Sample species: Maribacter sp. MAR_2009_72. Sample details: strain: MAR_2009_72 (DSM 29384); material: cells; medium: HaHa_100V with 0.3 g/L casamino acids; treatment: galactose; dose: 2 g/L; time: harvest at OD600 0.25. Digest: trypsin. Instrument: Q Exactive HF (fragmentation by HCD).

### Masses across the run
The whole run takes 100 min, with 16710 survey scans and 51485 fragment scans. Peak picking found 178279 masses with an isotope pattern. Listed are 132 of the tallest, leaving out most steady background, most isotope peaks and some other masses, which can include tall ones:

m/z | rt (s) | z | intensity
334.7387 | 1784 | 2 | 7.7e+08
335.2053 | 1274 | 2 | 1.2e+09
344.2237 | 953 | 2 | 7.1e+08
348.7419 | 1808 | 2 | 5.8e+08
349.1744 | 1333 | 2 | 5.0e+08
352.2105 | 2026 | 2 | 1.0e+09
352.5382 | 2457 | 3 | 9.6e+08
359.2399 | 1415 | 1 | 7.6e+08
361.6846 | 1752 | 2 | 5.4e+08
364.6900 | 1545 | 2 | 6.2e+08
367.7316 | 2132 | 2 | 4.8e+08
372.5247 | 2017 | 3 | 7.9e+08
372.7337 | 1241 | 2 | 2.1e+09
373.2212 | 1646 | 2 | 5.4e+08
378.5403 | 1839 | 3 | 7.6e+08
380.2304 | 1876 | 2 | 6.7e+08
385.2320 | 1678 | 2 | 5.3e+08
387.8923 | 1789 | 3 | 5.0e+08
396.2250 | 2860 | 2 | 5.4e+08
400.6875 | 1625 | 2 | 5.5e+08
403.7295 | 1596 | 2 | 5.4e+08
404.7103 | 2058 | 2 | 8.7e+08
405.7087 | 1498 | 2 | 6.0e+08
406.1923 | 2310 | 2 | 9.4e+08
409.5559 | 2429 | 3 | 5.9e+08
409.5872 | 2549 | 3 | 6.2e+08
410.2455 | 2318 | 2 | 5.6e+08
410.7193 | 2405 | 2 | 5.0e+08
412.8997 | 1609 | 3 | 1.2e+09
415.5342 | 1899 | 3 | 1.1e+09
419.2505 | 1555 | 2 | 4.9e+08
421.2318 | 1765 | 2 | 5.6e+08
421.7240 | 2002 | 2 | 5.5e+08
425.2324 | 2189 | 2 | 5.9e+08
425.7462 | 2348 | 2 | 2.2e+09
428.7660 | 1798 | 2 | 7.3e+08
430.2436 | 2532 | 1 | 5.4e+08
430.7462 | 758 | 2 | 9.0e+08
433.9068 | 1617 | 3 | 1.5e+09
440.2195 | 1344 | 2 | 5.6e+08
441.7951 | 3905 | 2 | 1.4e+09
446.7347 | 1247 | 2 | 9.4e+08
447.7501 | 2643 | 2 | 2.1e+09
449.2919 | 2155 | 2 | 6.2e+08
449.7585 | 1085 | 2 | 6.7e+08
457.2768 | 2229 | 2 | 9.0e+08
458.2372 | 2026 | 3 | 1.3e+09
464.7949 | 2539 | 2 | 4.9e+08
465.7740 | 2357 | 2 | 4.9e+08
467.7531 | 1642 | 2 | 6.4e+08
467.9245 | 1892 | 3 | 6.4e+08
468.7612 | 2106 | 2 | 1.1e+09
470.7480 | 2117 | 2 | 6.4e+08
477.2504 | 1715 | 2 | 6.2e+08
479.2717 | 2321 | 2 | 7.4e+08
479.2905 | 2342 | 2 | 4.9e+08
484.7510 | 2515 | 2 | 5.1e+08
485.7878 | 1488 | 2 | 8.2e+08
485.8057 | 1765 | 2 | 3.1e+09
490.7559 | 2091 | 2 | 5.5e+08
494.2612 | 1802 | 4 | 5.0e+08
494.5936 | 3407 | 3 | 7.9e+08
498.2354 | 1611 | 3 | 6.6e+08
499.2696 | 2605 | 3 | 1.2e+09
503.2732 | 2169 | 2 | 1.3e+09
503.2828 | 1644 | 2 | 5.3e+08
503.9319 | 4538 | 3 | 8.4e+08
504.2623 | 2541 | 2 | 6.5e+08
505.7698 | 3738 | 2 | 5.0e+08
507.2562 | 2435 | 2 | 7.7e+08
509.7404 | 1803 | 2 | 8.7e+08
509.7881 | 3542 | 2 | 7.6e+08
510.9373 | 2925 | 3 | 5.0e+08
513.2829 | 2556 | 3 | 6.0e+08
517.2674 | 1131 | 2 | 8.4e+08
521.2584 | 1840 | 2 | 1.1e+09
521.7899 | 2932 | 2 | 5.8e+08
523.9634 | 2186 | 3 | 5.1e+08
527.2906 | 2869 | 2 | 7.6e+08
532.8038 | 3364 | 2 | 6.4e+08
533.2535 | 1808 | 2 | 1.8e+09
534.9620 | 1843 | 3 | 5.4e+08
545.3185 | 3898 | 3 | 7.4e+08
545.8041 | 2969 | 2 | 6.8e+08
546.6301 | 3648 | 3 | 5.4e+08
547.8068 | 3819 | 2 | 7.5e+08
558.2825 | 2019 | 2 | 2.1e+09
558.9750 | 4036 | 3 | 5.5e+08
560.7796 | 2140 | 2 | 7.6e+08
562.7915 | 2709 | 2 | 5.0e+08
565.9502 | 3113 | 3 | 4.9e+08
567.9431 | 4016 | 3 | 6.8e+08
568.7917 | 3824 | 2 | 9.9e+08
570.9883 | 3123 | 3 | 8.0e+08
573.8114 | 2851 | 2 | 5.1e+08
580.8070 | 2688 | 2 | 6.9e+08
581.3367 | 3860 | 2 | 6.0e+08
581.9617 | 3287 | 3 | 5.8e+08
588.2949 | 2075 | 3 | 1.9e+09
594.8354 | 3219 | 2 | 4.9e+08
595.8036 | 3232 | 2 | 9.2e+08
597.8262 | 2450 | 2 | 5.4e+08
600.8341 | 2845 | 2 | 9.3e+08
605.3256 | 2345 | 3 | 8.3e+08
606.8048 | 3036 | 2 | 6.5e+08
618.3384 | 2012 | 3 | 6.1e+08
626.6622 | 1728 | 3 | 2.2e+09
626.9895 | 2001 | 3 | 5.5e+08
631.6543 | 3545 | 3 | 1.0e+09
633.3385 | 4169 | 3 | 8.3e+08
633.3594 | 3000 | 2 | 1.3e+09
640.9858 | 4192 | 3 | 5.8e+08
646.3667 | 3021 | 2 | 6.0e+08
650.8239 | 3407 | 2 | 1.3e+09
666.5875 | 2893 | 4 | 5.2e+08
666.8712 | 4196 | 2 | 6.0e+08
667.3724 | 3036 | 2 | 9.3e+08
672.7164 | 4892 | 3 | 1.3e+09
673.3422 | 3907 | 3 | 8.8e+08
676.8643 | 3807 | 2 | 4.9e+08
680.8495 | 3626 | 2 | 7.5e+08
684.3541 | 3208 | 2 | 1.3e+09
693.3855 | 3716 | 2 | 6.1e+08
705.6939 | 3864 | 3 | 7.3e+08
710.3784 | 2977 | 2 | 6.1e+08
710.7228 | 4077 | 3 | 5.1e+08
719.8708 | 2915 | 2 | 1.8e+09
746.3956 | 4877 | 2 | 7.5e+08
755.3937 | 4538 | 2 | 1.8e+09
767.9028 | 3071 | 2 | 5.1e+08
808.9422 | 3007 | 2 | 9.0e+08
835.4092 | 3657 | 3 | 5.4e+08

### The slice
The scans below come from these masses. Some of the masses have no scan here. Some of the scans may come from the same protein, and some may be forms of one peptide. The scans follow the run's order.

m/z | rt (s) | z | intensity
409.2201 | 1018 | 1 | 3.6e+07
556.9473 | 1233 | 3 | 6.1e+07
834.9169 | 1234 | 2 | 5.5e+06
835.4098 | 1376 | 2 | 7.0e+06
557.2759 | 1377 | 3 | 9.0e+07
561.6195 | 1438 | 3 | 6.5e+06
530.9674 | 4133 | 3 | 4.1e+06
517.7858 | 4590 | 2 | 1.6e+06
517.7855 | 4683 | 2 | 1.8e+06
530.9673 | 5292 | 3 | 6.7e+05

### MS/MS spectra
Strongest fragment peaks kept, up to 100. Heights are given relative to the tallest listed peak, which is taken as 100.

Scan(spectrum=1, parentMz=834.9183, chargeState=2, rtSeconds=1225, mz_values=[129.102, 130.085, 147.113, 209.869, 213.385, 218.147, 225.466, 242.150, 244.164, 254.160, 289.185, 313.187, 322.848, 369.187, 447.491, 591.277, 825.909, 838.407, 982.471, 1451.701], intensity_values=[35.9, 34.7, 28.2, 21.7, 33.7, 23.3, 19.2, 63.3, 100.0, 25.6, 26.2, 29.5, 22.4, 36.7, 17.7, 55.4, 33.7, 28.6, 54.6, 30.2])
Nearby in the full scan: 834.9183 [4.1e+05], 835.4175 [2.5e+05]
Top hit: RPDAGNINGSPETAAAK
Conf.: 90%
Could also be: n/a
Protein: Iron complex outermembrane recepter protein (SAMN05192545_1577, A0ABY0UEB9, Maribacter dokdonensis)
What each peak is: 982.471: b10 | 369.187: b3 | 129.102: y1-H2O | 130.085: y1-NH3 | 825.909: precursor-H2O²⁺ | 1451.701: b15 | 838.407: b8 | 147.113: y1 | 289.185: y3 | 254.160: b2 | 218.147: y2

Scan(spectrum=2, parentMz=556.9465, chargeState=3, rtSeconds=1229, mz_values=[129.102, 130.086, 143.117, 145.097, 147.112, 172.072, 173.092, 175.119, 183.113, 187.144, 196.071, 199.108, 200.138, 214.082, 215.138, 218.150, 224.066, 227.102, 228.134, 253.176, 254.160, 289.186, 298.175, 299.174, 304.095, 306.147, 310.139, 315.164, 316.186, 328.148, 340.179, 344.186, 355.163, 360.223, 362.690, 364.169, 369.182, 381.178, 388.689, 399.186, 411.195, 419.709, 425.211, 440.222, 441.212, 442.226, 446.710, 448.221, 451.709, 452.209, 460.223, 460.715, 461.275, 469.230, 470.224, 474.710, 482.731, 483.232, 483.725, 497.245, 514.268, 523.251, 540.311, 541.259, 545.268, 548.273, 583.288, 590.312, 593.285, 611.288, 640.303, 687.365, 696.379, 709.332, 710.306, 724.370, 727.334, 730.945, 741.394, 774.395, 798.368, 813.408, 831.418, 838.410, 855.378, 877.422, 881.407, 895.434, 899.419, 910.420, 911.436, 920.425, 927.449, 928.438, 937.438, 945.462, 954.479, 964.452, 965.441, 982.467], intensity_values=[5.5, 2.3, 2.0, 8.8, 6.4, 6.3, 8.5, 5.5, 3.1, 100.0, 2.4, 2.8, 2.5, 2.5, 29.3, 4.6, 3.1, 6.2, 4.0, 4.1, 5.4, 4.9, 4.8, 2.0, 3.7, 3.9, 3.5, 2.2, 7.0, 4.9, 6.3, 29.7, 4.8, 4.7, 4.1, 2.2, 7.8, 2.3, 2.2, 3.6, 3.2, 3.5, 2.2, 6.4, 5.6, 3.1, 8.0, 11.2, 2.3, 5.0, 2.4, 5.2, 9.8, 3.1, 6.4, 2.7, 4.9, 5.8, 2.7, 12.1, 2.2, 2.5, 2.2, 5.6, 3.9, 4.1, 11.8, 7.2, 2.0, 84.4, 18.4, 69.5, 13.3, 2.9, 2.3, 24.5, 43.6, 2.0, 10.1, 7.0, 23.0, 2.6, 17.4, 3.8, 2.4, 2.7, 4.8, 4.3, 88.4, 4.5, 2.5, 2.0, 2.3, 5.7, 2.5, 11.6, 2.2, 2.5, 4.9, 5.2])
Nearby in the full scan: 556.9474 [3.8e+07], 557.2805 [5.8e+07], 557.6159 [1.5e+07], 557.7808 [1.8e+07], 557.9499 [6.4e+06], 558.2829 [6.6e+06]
Same neutral mass as scan 1, at another charge and at about the same time. Shared peaks include that scan's b2, b8, b10, y1, y2 and y3.
Top hit: RPDAGNINGSPETAAAK
Conf.: 99%
Could also be: n/a
Protein: Iron complex outermembrane recepter protein (SAMN05192545_1577, A0ABY0UEB9, Maribacter dokdonensis)
What each peak is: 611.288: b6 | 687.365: y7 | 344.186: y7²⁺ | 724.370: b7 | 831.418: y9 | 696.379: a7 | 497.245: b5 | 945.462: y10 | 448.221: b9²⁺ | 461.275: y5 | 145.097: y3²⁺ | 173.092: int(TA) | 590.312: y6 | 774.395: y8 | 440.222: b4 | 147.112: y1 | 470.224: int(PETAA) | 172.072: int(GN) | 227.102: int(PE) | 483.232: b10-H2O²⁺ 13C | 928.438: y10-NH3 | 541.259: int(PETAAA) | 129.102: y1-H2O | 254.160: b2 | 982.467: b10 | 482.731: b10-H2O²⁺ | 289.186: y3 | 965.441: b10-NH3 | 328.148: int(PET) | 360.223: y4 | 218.150: y2 | 895.434: b9 | 362.690: b7²⁺ | 228.134: int(NI) | 306.147: b6²⁺ | 838.410: b8 | 399.186: int(PETA) | 310.139: int(PET-H2O) | 419.709: b8²⁺ | 411.195: b8-NH3²⁺ | 199.108: int(PE-CO) | 877.422: b9-H2O | 813.408: y9-H2O | 200.138: y2-H2O | 964.452: b10-H2O | 130.086: y1-NH3 | 927.449: y10-H2O | 315.164: int(TAAA)

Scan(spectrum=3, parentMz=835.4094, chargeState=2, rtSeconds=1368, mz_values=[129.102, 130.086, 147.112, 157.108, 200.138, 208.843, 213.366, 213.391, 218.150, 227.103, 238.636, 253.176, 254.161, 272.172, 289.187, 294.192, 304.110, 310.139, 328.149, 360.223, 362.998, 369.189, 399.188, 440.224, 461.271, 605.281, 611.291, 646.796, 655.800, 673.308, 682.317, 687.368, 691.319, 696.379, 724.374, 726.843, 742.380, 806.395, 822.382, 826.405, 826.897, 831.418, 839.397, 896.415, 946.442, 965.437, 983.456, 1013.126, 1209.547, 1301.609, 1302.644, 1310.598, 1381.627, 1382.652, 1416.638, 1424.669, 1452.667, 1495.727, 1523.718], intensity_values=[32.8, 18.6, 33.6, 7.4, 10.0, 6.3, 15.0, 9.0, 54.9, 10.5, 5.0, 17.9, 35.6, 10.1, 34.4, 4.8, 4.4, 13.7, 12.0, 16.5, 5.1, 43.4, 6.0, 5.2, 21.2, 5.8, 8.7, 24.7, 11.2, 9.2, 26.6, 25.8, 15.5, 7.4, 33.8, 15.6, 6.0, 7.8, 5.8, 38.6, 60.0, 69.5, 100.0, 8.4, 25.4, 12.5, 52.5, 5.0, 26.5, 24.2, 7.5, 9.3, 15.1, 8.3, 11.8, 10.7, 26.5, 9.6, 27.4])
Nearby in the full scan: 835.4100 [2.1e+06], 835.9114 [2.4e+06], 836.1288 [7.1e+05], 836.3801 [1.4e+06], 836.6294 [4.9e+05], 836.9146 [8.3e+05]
Against scan 1, this peptide measures about 0.98 Da heavier. Recurring here: scan 1's b2, b3, y1, y2 and y3. Moved by the same mass: scan 1's b8 to 839.397, b10 to 983.456, b15 to 1452.667.
Top hit: RPDAGNIN(+0.98)GSPETAAAK
Conf.: 99%
Could also be: n/a
Protein: Iron complex outermembrane recepter protein (SAMN05192545_1577, A0ABY0UEB9, Maribacter dokdonensis)
What each peak is: 839.397: b8 | 831.418: y9 | 826.897: precursor-NH3²⁺ | 218.150: y2 | 983.456: b10 | 369.189: b3 | 826.405: precursor-H2O²⁺ | 254.161: b2 | 289.187: y3 | 724.374: b7 | 147.112: y1 | 129.102: y1-H2O | 1523.718: b16 | 682.317: b14-H2O²⁺ | 1209.547: b12 | 1452.667: b15 | 687.368: y7 | 946.442: y10 | 646.796: b13-H2O²⁺ | 1301.609: y14 | 461.271: y5 | 130.086: y1-NH3 | 360.223: y4 | 726.843: b15²⁺ | 691.319: b14²⁺ | 1381.627: b14 | 310.139: int(PET-H2O) | 965.437: b10-H2O | 328.149: int(PET) | 1416.638: y15 | 655.800: b13²⁺ | 1424.669: a15 | 227.103: int(PE) | 200.138: y2-H2O | 1310.598: b13 | 611.291: b6 | 896.415: b9 | 696.379: a7 | 399.188: int(PETA) | 822.382: b8-NH3 | 605.281: b12²⁺ | 440.224: b4

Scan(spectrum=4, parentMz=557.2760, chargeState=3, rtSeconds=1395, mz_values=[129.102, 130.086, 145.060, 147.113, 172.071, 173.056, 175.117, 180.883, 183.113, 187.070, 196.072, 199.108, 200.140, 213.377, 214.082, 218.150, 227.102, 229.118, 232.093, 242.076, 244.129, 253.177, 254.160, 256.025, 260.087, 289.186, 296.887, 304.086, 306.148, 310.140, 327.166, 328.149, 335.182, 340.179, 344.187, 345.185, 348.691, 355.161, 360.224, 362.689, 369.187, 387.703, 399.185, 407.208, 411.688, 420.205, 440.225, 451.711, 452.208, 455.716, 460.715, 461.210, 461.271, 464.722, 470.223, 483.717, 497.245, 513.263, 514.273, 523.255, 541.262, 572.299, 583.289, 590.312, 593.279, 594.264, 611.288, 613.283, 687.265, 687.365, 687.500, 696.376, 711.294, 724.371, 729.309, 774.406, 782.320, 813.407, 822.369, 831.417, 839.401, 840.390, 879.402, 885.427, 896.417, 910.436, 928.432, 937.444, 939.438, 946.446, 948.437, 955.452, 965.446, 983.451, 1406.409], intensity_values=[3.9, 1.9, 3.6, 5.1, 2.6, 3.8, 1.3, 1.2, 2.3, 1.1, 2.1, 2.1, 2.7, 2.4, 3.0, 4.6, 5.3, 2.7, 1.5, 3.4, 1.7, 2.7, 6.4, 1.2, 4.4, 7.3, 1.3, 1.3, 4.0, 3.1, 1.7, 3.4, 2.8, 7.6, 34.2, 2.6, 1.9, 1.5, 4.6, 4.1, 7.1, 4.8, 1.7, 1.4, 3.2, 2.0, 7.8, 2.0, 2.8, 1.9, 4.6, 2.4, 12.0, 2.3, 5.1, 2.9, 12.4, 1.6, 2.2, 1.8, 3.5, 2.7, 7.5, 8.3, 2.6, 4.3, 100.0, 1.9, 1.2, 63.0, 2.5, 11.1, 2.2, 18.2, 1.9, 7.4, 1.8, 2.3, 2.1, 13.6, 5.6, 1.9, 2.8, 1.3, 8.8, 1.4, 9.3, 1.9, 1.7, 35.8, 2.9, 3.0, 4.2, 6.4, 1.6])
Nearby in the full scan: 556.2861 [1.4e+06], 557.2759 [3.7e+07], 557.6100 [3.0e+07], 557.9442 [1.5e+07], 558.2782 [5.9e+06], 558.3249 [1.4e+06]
The same neutral mass as scan 3, in a different charge state and at about the same time. The peaks in common include scan 3's y1, y2, y3, y4, y5, y7, y9 and y10.
Top hit: RPDAGNIN(+0.98)GSPETAAAK
Conf.: 99%
Could also be: n/a
Protein: Iron complex outermembrane recepter protein (SAMN05192545_1577, A0ABY0UEB9, Maribacter dokdonensis)
What each peak is: 611.288: b6 | 687.365: y7 | 946.446: y10 | 344.187: y7²⁺ | 724.371: b7 | 831.417: y9 | 497.245: b5 | 461.271: y5 | 696.376: a7 | 928.432: y10-H2O | 896.417: b9 | 590.312: y6 | 440.225: b4 | 583.289: a6 | 289.186: y3 | 369.187: b3 | 254.160: b2 | 983.451: b10 | 839.401: b8 | 227.102: int(PE) | 470.223: int(PETAA) | 147.113: y1 | 387.703: y8²⁺ | 218.150: y2 | 360.224: y4 | 260.087: int(N(+0.98)GS) | 594.264: b6-NH3 | 965.446: b10-H2O | 362.689: b7²⁺ | 306.148: b6²⁺ | 129.102: y1-H2O | 173.056: int(N(+0.98)G) | 145.060: int(GS) | 541.262: int(PETAAA) | 242.076: int(N(+0.98)GS-H2O) | 328.149: int(PET) | 411.688: b8-NH3²⁺ | 310.140: int(PET-H2O) | 955.452: a10 | 483.717: b10-NH3²⁺ | 335.182: y7-H2O²⁺ | 229.118: int(IN(+0.98)) | 572.299: y6-H2O | 200.140: y2-H2O | 593.279: b6-H2O | 172.071: int(GN) | 813.407: y9-H2O | 464.722: y10-H2O²⁺ | 822.369: b8-NH3 | 199.108: int(PE-CO) | 420.205: b8²⁺ | 130.086: y1-NH3 | 399.185: int(PETA) | 244.129: int(TAA) | 407.208: y9-H2O²⁺ | 187.070: int(DA)

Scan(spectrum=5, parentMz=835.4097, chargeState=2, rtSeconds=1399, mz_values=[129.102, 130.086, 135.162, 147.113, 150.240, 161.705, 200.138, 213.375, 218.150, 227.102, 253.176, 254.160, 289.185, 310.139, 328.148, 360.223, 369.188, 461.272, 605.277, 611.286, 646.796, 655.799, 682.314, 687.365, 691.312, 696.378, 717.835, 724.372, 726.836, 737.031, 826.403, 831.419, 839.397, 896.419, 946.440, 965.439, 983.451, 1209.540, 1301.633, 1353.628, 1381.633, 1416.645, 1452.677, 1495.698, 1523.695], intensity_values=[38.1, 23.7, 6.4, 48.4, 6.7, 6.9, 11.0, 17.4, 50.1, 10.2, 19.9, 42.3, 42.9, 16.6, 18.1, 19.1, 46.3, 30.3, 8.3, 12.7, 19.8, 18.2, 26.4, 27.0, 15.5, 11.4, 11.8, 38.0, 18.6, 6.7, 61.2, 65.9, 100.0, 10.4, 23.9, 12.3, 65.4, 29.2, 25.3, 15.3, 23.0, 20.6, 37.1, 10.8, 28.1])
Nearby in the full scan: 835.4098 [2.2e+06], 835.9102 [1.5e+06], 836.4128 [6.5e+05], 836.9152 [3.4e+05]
Same precursor as scan 3. Recurring here: that scan's y3, y4, y5, y7, y9, y10, y14 and y15.
Top hit: RPDAGNIN(+0.98)GSPETAAAK
Conf.: 99%
Could also be: n/a
Protein: Iron complex outermembrane recepter protein (SAMN05192545_1577, A0ABY0UEB9, Maribacter dokdonensis)
What each peak is: 839.397: b8 | 831.419: y9 | 983.451: b10 | 826.403: precursor-H2O²⁺ | 218.150: y2 | 147.113: y1 | 369.188: b3 | 289.185: y3 | 254.160: b2 | 129.102: y1-H2O | 724.372: b7 | 1452.677: b15 | 461.272: y5 | 1209.540: b12 | 1523.695: b16 | 687.365: y7 | 682.314: b14-H2O²⁺ | 1301.633: y14 | 946.440: y10 | 130.086: y1-NH3 | 1381.633: b14 | 1416.645: y15 | 646.796: b13-H2O²⁺ | 360.223: y4 | 726.836: b15²⁺ | 655.799: b13²⁺ | 328.148: int(PET) | 310.139: int(PET-H2O) | 691.312: b14²⁺ | 1353.628: a14 | 611.286: b6 | 965.439: b10-H2O | 717.835: b15-H2O²⁺ | 696.378: a7 | 200.138: y2-H2O | 1495.698: y16-H2O | 896.419: b9 | 227.102: int(PE) | 605.277: b12²⁺

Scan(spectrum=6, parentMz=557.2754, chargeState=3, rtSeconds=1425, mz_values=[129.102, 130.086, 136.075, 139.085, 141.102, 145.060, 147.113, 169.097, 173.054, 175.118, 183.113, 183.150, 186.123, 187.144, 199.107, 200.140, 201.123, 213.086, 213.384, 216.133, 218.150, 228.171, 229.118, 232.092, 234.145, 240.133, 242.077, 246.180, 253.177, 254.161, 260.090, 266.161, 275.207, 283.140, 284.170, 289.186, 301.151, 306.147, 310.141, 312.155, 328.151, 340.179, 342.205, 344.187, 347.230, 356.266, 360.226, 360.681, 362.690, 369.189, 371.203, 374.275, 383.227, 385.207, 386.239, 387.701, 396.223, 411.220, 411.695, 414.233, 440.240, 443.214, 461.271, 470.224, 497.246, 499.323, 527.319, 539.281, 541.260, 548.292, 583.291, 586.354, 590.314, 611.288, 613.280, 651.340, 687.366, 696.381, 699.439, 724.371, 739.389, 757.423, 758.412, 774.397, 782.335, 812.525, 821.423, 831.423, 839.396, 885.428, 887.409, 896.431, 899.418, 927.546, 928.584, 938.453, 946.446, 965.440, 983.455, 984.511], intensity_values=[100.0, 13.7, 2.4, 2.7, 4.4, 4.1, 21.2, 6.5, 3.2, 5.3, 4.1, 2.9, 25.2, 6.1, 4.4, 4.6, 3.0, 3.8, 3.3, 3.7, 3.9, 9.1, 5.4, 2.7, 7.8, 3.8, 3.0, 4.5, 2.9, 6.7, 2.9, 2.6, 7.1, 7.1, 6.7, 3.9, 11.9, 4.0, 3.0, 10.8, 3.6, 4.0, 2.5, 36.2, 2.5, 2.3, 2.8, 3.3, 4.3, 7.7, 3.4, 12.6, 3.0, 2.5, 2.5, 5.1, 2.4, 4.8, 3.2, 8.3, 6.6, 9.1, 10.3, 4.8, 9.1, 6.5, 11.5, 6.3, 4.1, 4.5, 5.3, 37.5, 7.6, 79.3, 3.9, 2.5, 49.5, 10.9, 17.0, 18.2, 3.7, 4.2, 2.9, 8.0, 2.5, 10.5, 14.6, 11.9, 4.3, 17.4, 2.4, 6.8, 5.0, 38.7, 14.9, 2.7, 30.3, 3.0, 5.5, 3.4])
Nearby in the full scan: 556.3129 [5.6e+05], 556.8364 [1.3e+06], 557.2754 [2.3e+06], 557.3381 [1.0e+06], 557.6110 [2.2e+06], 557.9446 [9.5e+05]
Same neutral mass as scan 3, at another charge. Shared peaks include that scan's y1, y2, y3, y4, y5, y7, y9 and y10.
Top hit: RPDAGNIN(+0.98)GSPETAAAK
Conf.: 99%
Could also be: n/a
Protein: Iron complex outermembrane recepter protein (SAMN05192545_1577, A0ABY0UEB9, Maribacter dokdonensis)
What each peak is: 129.102: y1-H2O | 611.288: b6 | 687.366: y7 | 344.187: y7²⁺ | 946.446: y10 | 147.113: y1 | 724.371: b7 | 130.086: y1-NH3 | 831.423: y9 | 696.381: a7 | 461.271: y5 | 497.246: b5 | 774.397: y8 | 369.189: b3 | 590.314: y6 | 896.431: b9 | 254.161: b2 | 983.455: b10 | 583.291: a6 | 387.701: y8²⁺ | 470.224: int(PETAA) | 200.140: y2-H2O | 362.690: b7²⁺ | 839.396: b8 | 541.260: int(PETAAA) | 306.147: b6²⁺ | 218.150: y2 | 289.186: y3 | 328.151: int(PET) | 411.695: b8-NH3²⁺ | 310.141: int(PET-H2O) | 965.440: b10-H2O | 201.123: y2-NH3 | 360.226: y4

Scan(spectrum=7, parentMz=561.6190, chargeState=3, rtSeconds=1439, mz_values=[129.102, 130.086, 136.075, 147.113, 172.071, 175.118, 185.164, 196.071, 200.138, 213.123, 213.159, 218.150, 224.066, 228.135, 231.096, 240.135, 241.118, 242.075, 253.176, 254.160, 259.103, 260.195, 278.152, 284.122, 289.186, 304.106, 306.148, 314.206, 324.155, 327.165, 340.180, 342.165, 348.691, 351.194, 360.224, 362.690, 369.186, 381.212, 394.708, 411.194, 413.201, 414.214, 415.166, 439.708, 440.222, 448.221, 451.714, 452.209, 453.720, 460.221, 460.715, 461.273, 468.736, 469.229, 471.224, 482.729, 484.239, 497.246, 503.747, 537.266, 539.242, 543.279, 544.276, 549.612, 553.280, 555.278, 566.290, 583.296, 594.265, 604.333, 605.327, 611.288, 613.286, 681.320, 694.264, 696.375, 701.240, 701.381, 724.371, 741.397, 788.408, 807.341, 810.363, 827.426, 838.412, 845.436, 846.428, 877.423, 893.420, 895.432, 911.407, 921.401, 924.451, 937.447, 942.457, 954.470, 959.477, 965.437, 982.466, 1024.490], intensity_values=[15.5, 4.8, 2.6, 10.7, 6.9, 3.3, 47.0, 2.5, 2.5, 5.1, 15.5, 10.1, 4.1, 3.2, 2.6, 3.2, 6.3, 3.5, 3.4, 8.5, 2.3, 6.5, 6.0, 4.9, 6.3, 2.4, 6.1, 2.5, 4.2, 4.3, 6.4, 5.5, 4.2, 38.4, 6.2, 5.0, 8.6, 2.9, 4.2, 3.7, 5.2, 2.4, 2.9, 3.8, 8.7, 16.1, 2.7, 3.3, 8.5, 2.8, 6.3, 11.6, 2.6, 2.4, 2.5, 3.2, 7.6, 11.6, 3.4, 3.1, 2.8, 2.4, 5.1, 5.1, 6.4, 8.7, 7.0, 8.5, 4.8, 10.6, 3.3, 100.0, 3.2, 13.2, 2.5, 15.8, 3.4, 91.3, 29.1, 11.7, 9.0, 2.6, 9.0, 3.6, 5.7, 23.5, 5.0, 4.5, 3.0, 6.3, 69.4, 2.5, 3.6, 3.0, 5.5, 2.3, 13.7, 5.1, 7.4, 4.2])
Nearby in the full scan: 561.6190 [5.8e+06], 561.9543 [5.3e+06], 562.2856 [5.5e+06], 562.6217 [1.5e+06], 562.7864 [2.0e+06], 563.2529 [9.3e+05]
Relative to scan 1, this peptide measures about 14.01 Da heavier. Recurring here: that scan's b2, b3, b8, b10, y1, y2 and y3.
Top hit: RPDAGNINGSPE(+14.02)TAAAK
Conf.: 90%
Could also be: n/a
Protein: Iron complex outermembrane recepter protein (SAMN05192545_1577, A0ABY0UEB9, Maribacter dokdonensis)
What each peak is: 611.288: b6 | 701.381: y7 | 351.194: y7²⁺ | 724.371: b7 | 845.436: y9 | 448.221: b9²⁺ | 696.375: a7 | 129.102: y1-H2O | 959.477: y10 | 461.273: y5 | 497.246: b5 | 147.113: y1 | 604.333: y6 | 218.150: y2 | 788.408: y8 | 555.278: int(PE(+14.02)TAAA) | 440.222: b4 | 369.186: b3 | 583.296: a6 | 254.160: b2 | 484.239: int(PE(+14.02)TAA) | 982.466: b10 | 172.071: int(GN) | 289.186: y3 | 241.118: int(PE(+14.02)) | 895.432: b9 | 360.224: y4 | 306.148: b6²⁺ | 838.412: b8 | 342.165: int(PE(+14.02)T) | 942.457: y10-NH3 | 413.201: int(PE(+14.02)TA) | 213.123: int(PE(+14.02)-CO) | 965.437: b10-NH3 | 362.690: b7²⁺ | 284.122: int(PDA) | 130.086: y1-NH3 | 594.265: b6-NH3 | 877.423: b9-H2O | 324.155: int(PE(+14.02)T-H2O) | 394.708: y8²⁺ | 439.708: b9-NH3²⁺ | 411.194: b8-NH3²⁺ | 827.426: y9-H2O | 482.729: b10-H2O²⁺ | 228.135: int(NI) | 200.138: y2-H2O | 414.214: y9-H2O²⁺ | 259.103: int(NGS) | 954.470: a10

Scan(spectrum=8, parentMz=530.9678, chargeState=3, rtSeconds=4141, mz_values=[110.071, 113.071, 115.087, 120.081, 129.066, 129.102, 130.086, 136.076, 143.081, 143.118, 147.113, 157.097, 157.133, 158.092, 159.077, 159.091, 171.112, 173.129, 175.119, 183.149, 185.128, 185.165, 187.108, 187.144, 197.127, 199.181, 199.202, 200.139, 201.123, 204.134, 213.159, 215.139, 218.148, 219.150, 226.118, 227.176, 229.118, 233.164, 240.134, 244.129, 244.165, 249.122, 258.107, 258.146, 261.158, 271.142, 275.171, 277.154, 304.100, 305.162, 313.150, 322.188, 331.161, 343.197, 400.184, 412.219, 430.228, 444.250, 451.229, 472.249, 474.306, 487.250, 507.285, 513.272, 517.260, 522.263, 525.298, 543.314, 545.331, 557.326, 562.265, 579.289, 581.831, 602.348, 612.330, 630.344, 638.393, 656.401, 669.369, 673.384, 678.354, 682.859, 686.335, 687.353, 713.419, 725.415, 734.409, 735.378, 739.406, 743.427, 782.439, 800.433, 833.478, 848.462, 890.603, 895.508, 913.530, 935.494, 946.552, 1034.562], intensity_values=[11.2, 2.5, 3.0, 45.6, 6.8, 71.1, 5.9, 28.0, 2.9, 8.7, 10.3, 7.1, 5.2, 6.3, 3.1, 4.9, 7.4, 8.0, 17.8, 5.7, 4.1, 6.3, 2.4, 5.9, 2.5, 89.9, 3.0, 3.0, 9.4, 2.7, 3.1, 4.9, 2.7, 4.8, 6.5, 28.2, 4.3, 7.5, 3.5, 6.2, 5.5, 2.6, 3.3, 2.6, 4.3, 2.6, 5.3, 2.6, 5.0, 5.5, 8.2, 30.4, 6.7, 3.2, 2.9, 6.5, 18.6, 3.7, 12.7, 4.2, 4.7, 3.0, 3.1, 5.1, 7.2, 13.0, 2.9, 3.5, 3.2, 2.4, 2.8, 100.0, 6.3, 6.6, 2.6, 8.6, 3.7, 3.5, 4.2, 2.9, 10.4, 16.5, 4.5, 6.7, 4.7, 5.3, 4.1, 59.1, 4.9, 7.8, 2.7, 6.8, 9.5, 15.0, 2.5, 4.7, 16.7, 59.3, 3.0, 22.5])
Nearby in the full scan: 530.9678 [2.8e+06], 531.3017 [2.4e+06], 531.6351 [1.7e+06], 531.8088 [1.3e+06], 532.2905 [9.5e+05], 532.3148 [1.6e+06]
Top hit: LLSDKVSIGVGAEFR
Conf.: 99%
Could also be: n/a
Protein: Iron complex outermembrane recepter protein (SAMN05192545_1577, A0ABY0UEB9, Maribacter dokdonensis)
What each peak is: 579.289: y5 | 199.181: a2 | 129.102: int(GV-CO) | 935.494: y9 | 735.378: y7 | 120.081: imm. F | 322.188: y2 | 227.176: b2 | 1034.562: y10 | 430.228: int(SDKV) | 175.119: y1 | 913.530: b9 | 682.859: y13²⁺ | 848.462: y8 | 522.263: y4 | 451.229: y3 | 678.354: y6 | 201.123: int(LS) | 143.118: int(IG-CO) | 630.344: y12-H2O²⁺ | 313.150: int(SDK-H2O) | 173.129: int(LS-CO) | 743.427: b7 | 171.112: int(IG) | 157.097: int(GV) | 129.066: int(GA) | 331.161: int(SDK) | 226.118: y3²⁺ | 158.092: y1-NH3 | 581.831: y11²⁺ | 244.129: int(DK) | 305.162: y2-NH3 | 725.415: b7-H2O | 739.406: y14²⁺ | 638.393: b6-H2O | 656.401: b6 | 240.134: int(SIG-H2O) | 258.107: int(GAE) | 343.197: int(DKV) | 562.265: y5-NH3 | 258.146: int(SIG) | 557.326: b5 | 187.108: int(VS)

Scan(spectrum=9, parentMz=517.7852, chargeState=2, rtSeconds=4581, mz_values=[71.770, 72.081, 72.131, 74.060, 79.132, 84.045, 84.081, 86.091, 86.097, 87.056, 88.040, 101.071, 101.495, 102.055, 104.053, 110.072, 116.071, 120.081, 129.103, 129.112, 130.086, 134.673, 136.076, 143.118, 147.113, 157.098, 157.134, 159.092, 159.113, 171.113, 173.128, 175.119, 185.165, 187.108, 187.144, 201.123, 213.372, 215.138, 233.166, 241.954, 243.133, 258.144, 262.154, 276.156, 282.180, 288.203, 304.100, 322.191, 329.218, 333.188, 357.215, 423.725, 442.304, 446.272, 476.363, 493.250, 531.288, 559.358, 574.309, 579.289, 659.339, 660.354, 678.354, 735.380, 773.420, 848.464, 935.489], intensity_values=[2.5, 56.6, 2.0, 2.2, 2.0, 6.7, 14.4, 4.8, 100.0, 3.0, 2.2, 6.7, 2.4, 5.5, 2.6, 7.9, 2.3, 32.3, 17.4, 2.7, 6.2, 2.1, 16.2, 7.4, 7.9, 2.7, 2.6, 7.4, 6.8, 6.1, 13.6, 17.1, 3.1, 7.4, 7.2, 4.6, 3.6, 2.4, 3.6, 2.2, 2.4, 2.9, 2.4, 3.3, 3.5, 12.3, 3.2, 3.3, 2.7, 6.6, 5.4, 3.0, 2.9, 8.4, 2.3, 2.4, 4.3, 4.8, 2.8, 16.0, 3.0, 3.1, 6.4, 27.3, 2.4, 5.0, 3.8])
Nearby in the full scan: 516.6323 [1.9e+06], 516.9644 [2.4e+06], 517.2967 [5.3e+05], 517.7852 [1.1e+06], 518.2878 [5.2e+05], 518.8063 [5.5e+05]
Against scan 8, this peptide measures about 556.33 Da lighter. Recurring here: scan 8's y1, y2, y5, y6, y7, y8 and y9. Moved by the same mass: scan 8's b7 to 187.108 (b2 here).
Top hit: VSIGVGAEFR
Conf.: 99%
Could also be: n/a
Protein: Iron complex outermembrane recepter protein (SAMN05192545_1577, A0ABY0UEB9, Maribacter dokdonensis)
What each peak is: 86.097: imm. L/I | 72.081: imm. V | 120.081: imm. F | 735.380: y7 | 129.103: int(GV-CO) | 175.119: y1 | 579.289: y5 | 173.128: int(SI-CO) | 187.108: b2 | 143.118: int(IG-CO) | 159.113: a2 | 84.045: imm. E-H2O | 678.354: y6 | 171.113: int(IG) | 102.055: imm. E | 357.215: b4 | 848.464: y8 | 201.123: int(SI) | 935.489: y9 | 282.180: b3-H2O | 322.191: y2 | 258.144: int(SIG) | 157.098: int(GV) | 329.218: a4 | 129.112: imm. R

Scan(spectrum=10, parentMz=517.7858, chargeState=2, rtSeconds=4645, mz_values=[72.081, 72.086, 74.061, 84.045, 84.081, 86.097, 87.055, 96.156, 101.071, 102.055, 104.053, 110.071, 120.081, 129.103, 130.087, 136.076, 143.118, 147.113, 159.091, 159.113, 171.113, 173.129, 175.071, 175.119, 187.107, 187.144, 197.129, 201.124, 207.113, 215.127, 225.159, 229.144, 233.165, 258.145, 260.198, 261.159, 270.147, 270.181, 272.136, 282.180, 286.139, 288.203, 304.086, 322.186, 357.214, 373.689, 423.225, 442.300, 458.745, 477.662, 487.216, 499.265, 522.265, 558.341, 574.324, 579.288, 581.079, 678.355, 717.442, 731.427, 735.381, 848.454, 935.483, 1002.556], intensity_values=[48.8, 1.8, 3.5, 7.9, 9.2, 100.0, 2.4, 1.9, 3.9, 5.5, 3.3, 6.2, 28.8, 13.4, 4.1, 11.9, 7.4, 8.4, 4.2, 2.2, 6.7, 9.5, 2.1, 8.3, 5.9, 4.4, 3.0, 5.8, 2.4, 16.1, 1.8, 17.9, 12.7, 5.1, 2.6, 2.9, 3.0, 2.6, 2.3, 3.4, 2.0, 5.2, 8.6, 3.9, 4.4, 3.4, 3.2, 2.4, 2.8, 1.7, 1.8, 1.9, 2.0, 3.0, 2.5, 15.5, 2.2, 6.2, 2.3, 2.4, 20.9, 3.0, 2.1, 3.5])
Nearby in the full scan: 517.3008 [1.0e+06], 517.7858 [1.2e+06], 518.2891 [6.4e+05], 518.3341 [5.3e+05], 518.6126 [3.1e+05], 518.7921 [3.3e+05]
Same precursor as scan 9. The peaks in common include scan 9's b4, y1, y2, y5, y6, y7, y8 and y9.
Top hit: VSIGVGAEFR
Conf.: 99%
Could also be: n/a
Protein: Iron complex outermembrane recepter protein (SAMN05192545_1577, A0ABY0UEB9, Maribacter dokdonensis)
What each peak is: 86.097: imm. L/I | 72.081: imm. V | 120.081: imm. F | 735.381: y7 | 579.288: y5 | 173.129: int(SI-CO) | 175.119: y1 | 84.045: imm. E-H2O | 143.118: int(IG-CO) | 171.113: int(IG) | 678.355: y6 | 187.107: b2 | 201.124: int(SI) | 102.055: imm. E | 258.145: int(SIG) | 357.214: b4 | 322.186: y2 | 282.180: b3-H2O | 848.454: y8 | 270.181: int(IGV) | 159.113: a2 | 935.483: y9 | 522.265: y4

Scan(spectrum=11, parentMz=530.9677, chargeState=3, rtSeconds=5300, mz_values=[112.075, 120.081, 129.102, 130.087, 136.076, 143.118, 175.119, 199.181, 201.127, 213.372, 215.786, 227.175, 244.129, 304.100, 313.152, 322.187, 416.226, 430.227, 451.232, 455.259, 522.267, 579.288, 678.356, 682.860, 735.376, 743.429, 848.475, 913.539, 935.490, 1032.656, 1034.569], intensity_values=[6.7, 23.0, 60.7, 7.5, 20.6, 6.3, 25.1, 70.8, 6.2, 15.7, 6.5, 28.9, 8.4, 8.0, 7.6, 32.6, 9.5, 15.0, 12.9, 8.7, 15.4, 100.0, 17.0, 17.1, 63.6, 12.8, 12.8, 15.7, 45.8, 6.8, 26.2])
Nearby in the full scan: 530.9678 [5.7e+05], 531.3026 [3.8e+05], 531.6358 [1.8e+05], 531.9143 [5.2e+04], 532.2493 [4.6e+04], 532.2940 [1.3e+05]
The same precursor as scan 8, but 19 min later. Shared peaks include that scan's y3, y4, y5, y6, y7, y9, y10 and y13²⁺.
Top hit: LLSDKVSIGVGAEFR
Conf.: 99%
Could also be: n/a
Protein: Iron complex outermembrane recepter protein (SAMN05192545_1577, A0ABY0UEB9, Maribacter dokdonensis)
What each peak is: 579.288: y5 | 199.181: a2 | 735.376: y7 | 935.490: y9 | 322.187: y2 | 227.175: b2 | 1034.569: y10 | 175.119: y1 | 120.081: imm. F | 682.860: y13²⁺ | 678.356: y6 | 913.539: b9 | 522.267: y4 | 430.227: int(SDKV) | 451.232: y3 | 743.429: b7 | 416.226: y8-NH3²⁺ | 244.129: int(DK)

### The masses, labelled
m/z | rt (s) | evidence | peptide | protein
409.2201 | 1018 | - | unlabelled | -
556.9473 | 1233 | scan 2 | RPDAGNINGSPETAAAK | Iron complex outermembrane recepter protein (A0ABY0UEB9)
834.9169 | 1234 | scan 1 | RPDAGNINGSPETAAAK | Iron complex outermembrane recepter protein (A0ABY0UEB9)
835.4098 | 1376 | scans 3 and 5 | RPDAGNIN(+0.98)GSPETAAAK | Iron complex outermembrane recepter protein (A0ABY0UEB9)
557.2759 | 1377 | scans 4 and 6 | RPDAGNIN(+0.98)GSPETAAAK | Iron complex outermembrane recepter protein (A0ABY0UEB9)
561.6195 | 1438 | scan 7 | RPDAGNINGSPE(+14.02)TAAAK | Iron complex outermembrane recepter protein (A0ABY0UEB9)
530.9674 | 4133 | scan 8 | LLSDKVSIGVGAEFR | Iron complex outermembrane recepter protein (A0ABY0UEB9)
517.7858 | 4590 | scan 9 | VSIGVGAEFR | Iron complex outermembrane recepter protein (A0ABY0UEB9)
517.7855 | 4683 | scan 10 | VSIGVGAEFR | Iron complex outermembrane recepter protein (A0ABY0UEB9)
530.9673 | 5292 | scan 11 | LLSDKVSIGVGAEFR | Iron complex outermembrane recepter protein (A0ABY0UEB9)

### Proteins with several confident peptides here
- Scans 1, 2, 3, 4, 5, 6, 7, 8, 9, 10 and 11: 3 peptides of Iron complex outermembrane recepter protein (SAMN05192545_1577, A0ABY0UEB9, Maribacter dokdonensis). These scans cover residues 426-442 and 610-624 of its 1039 residues.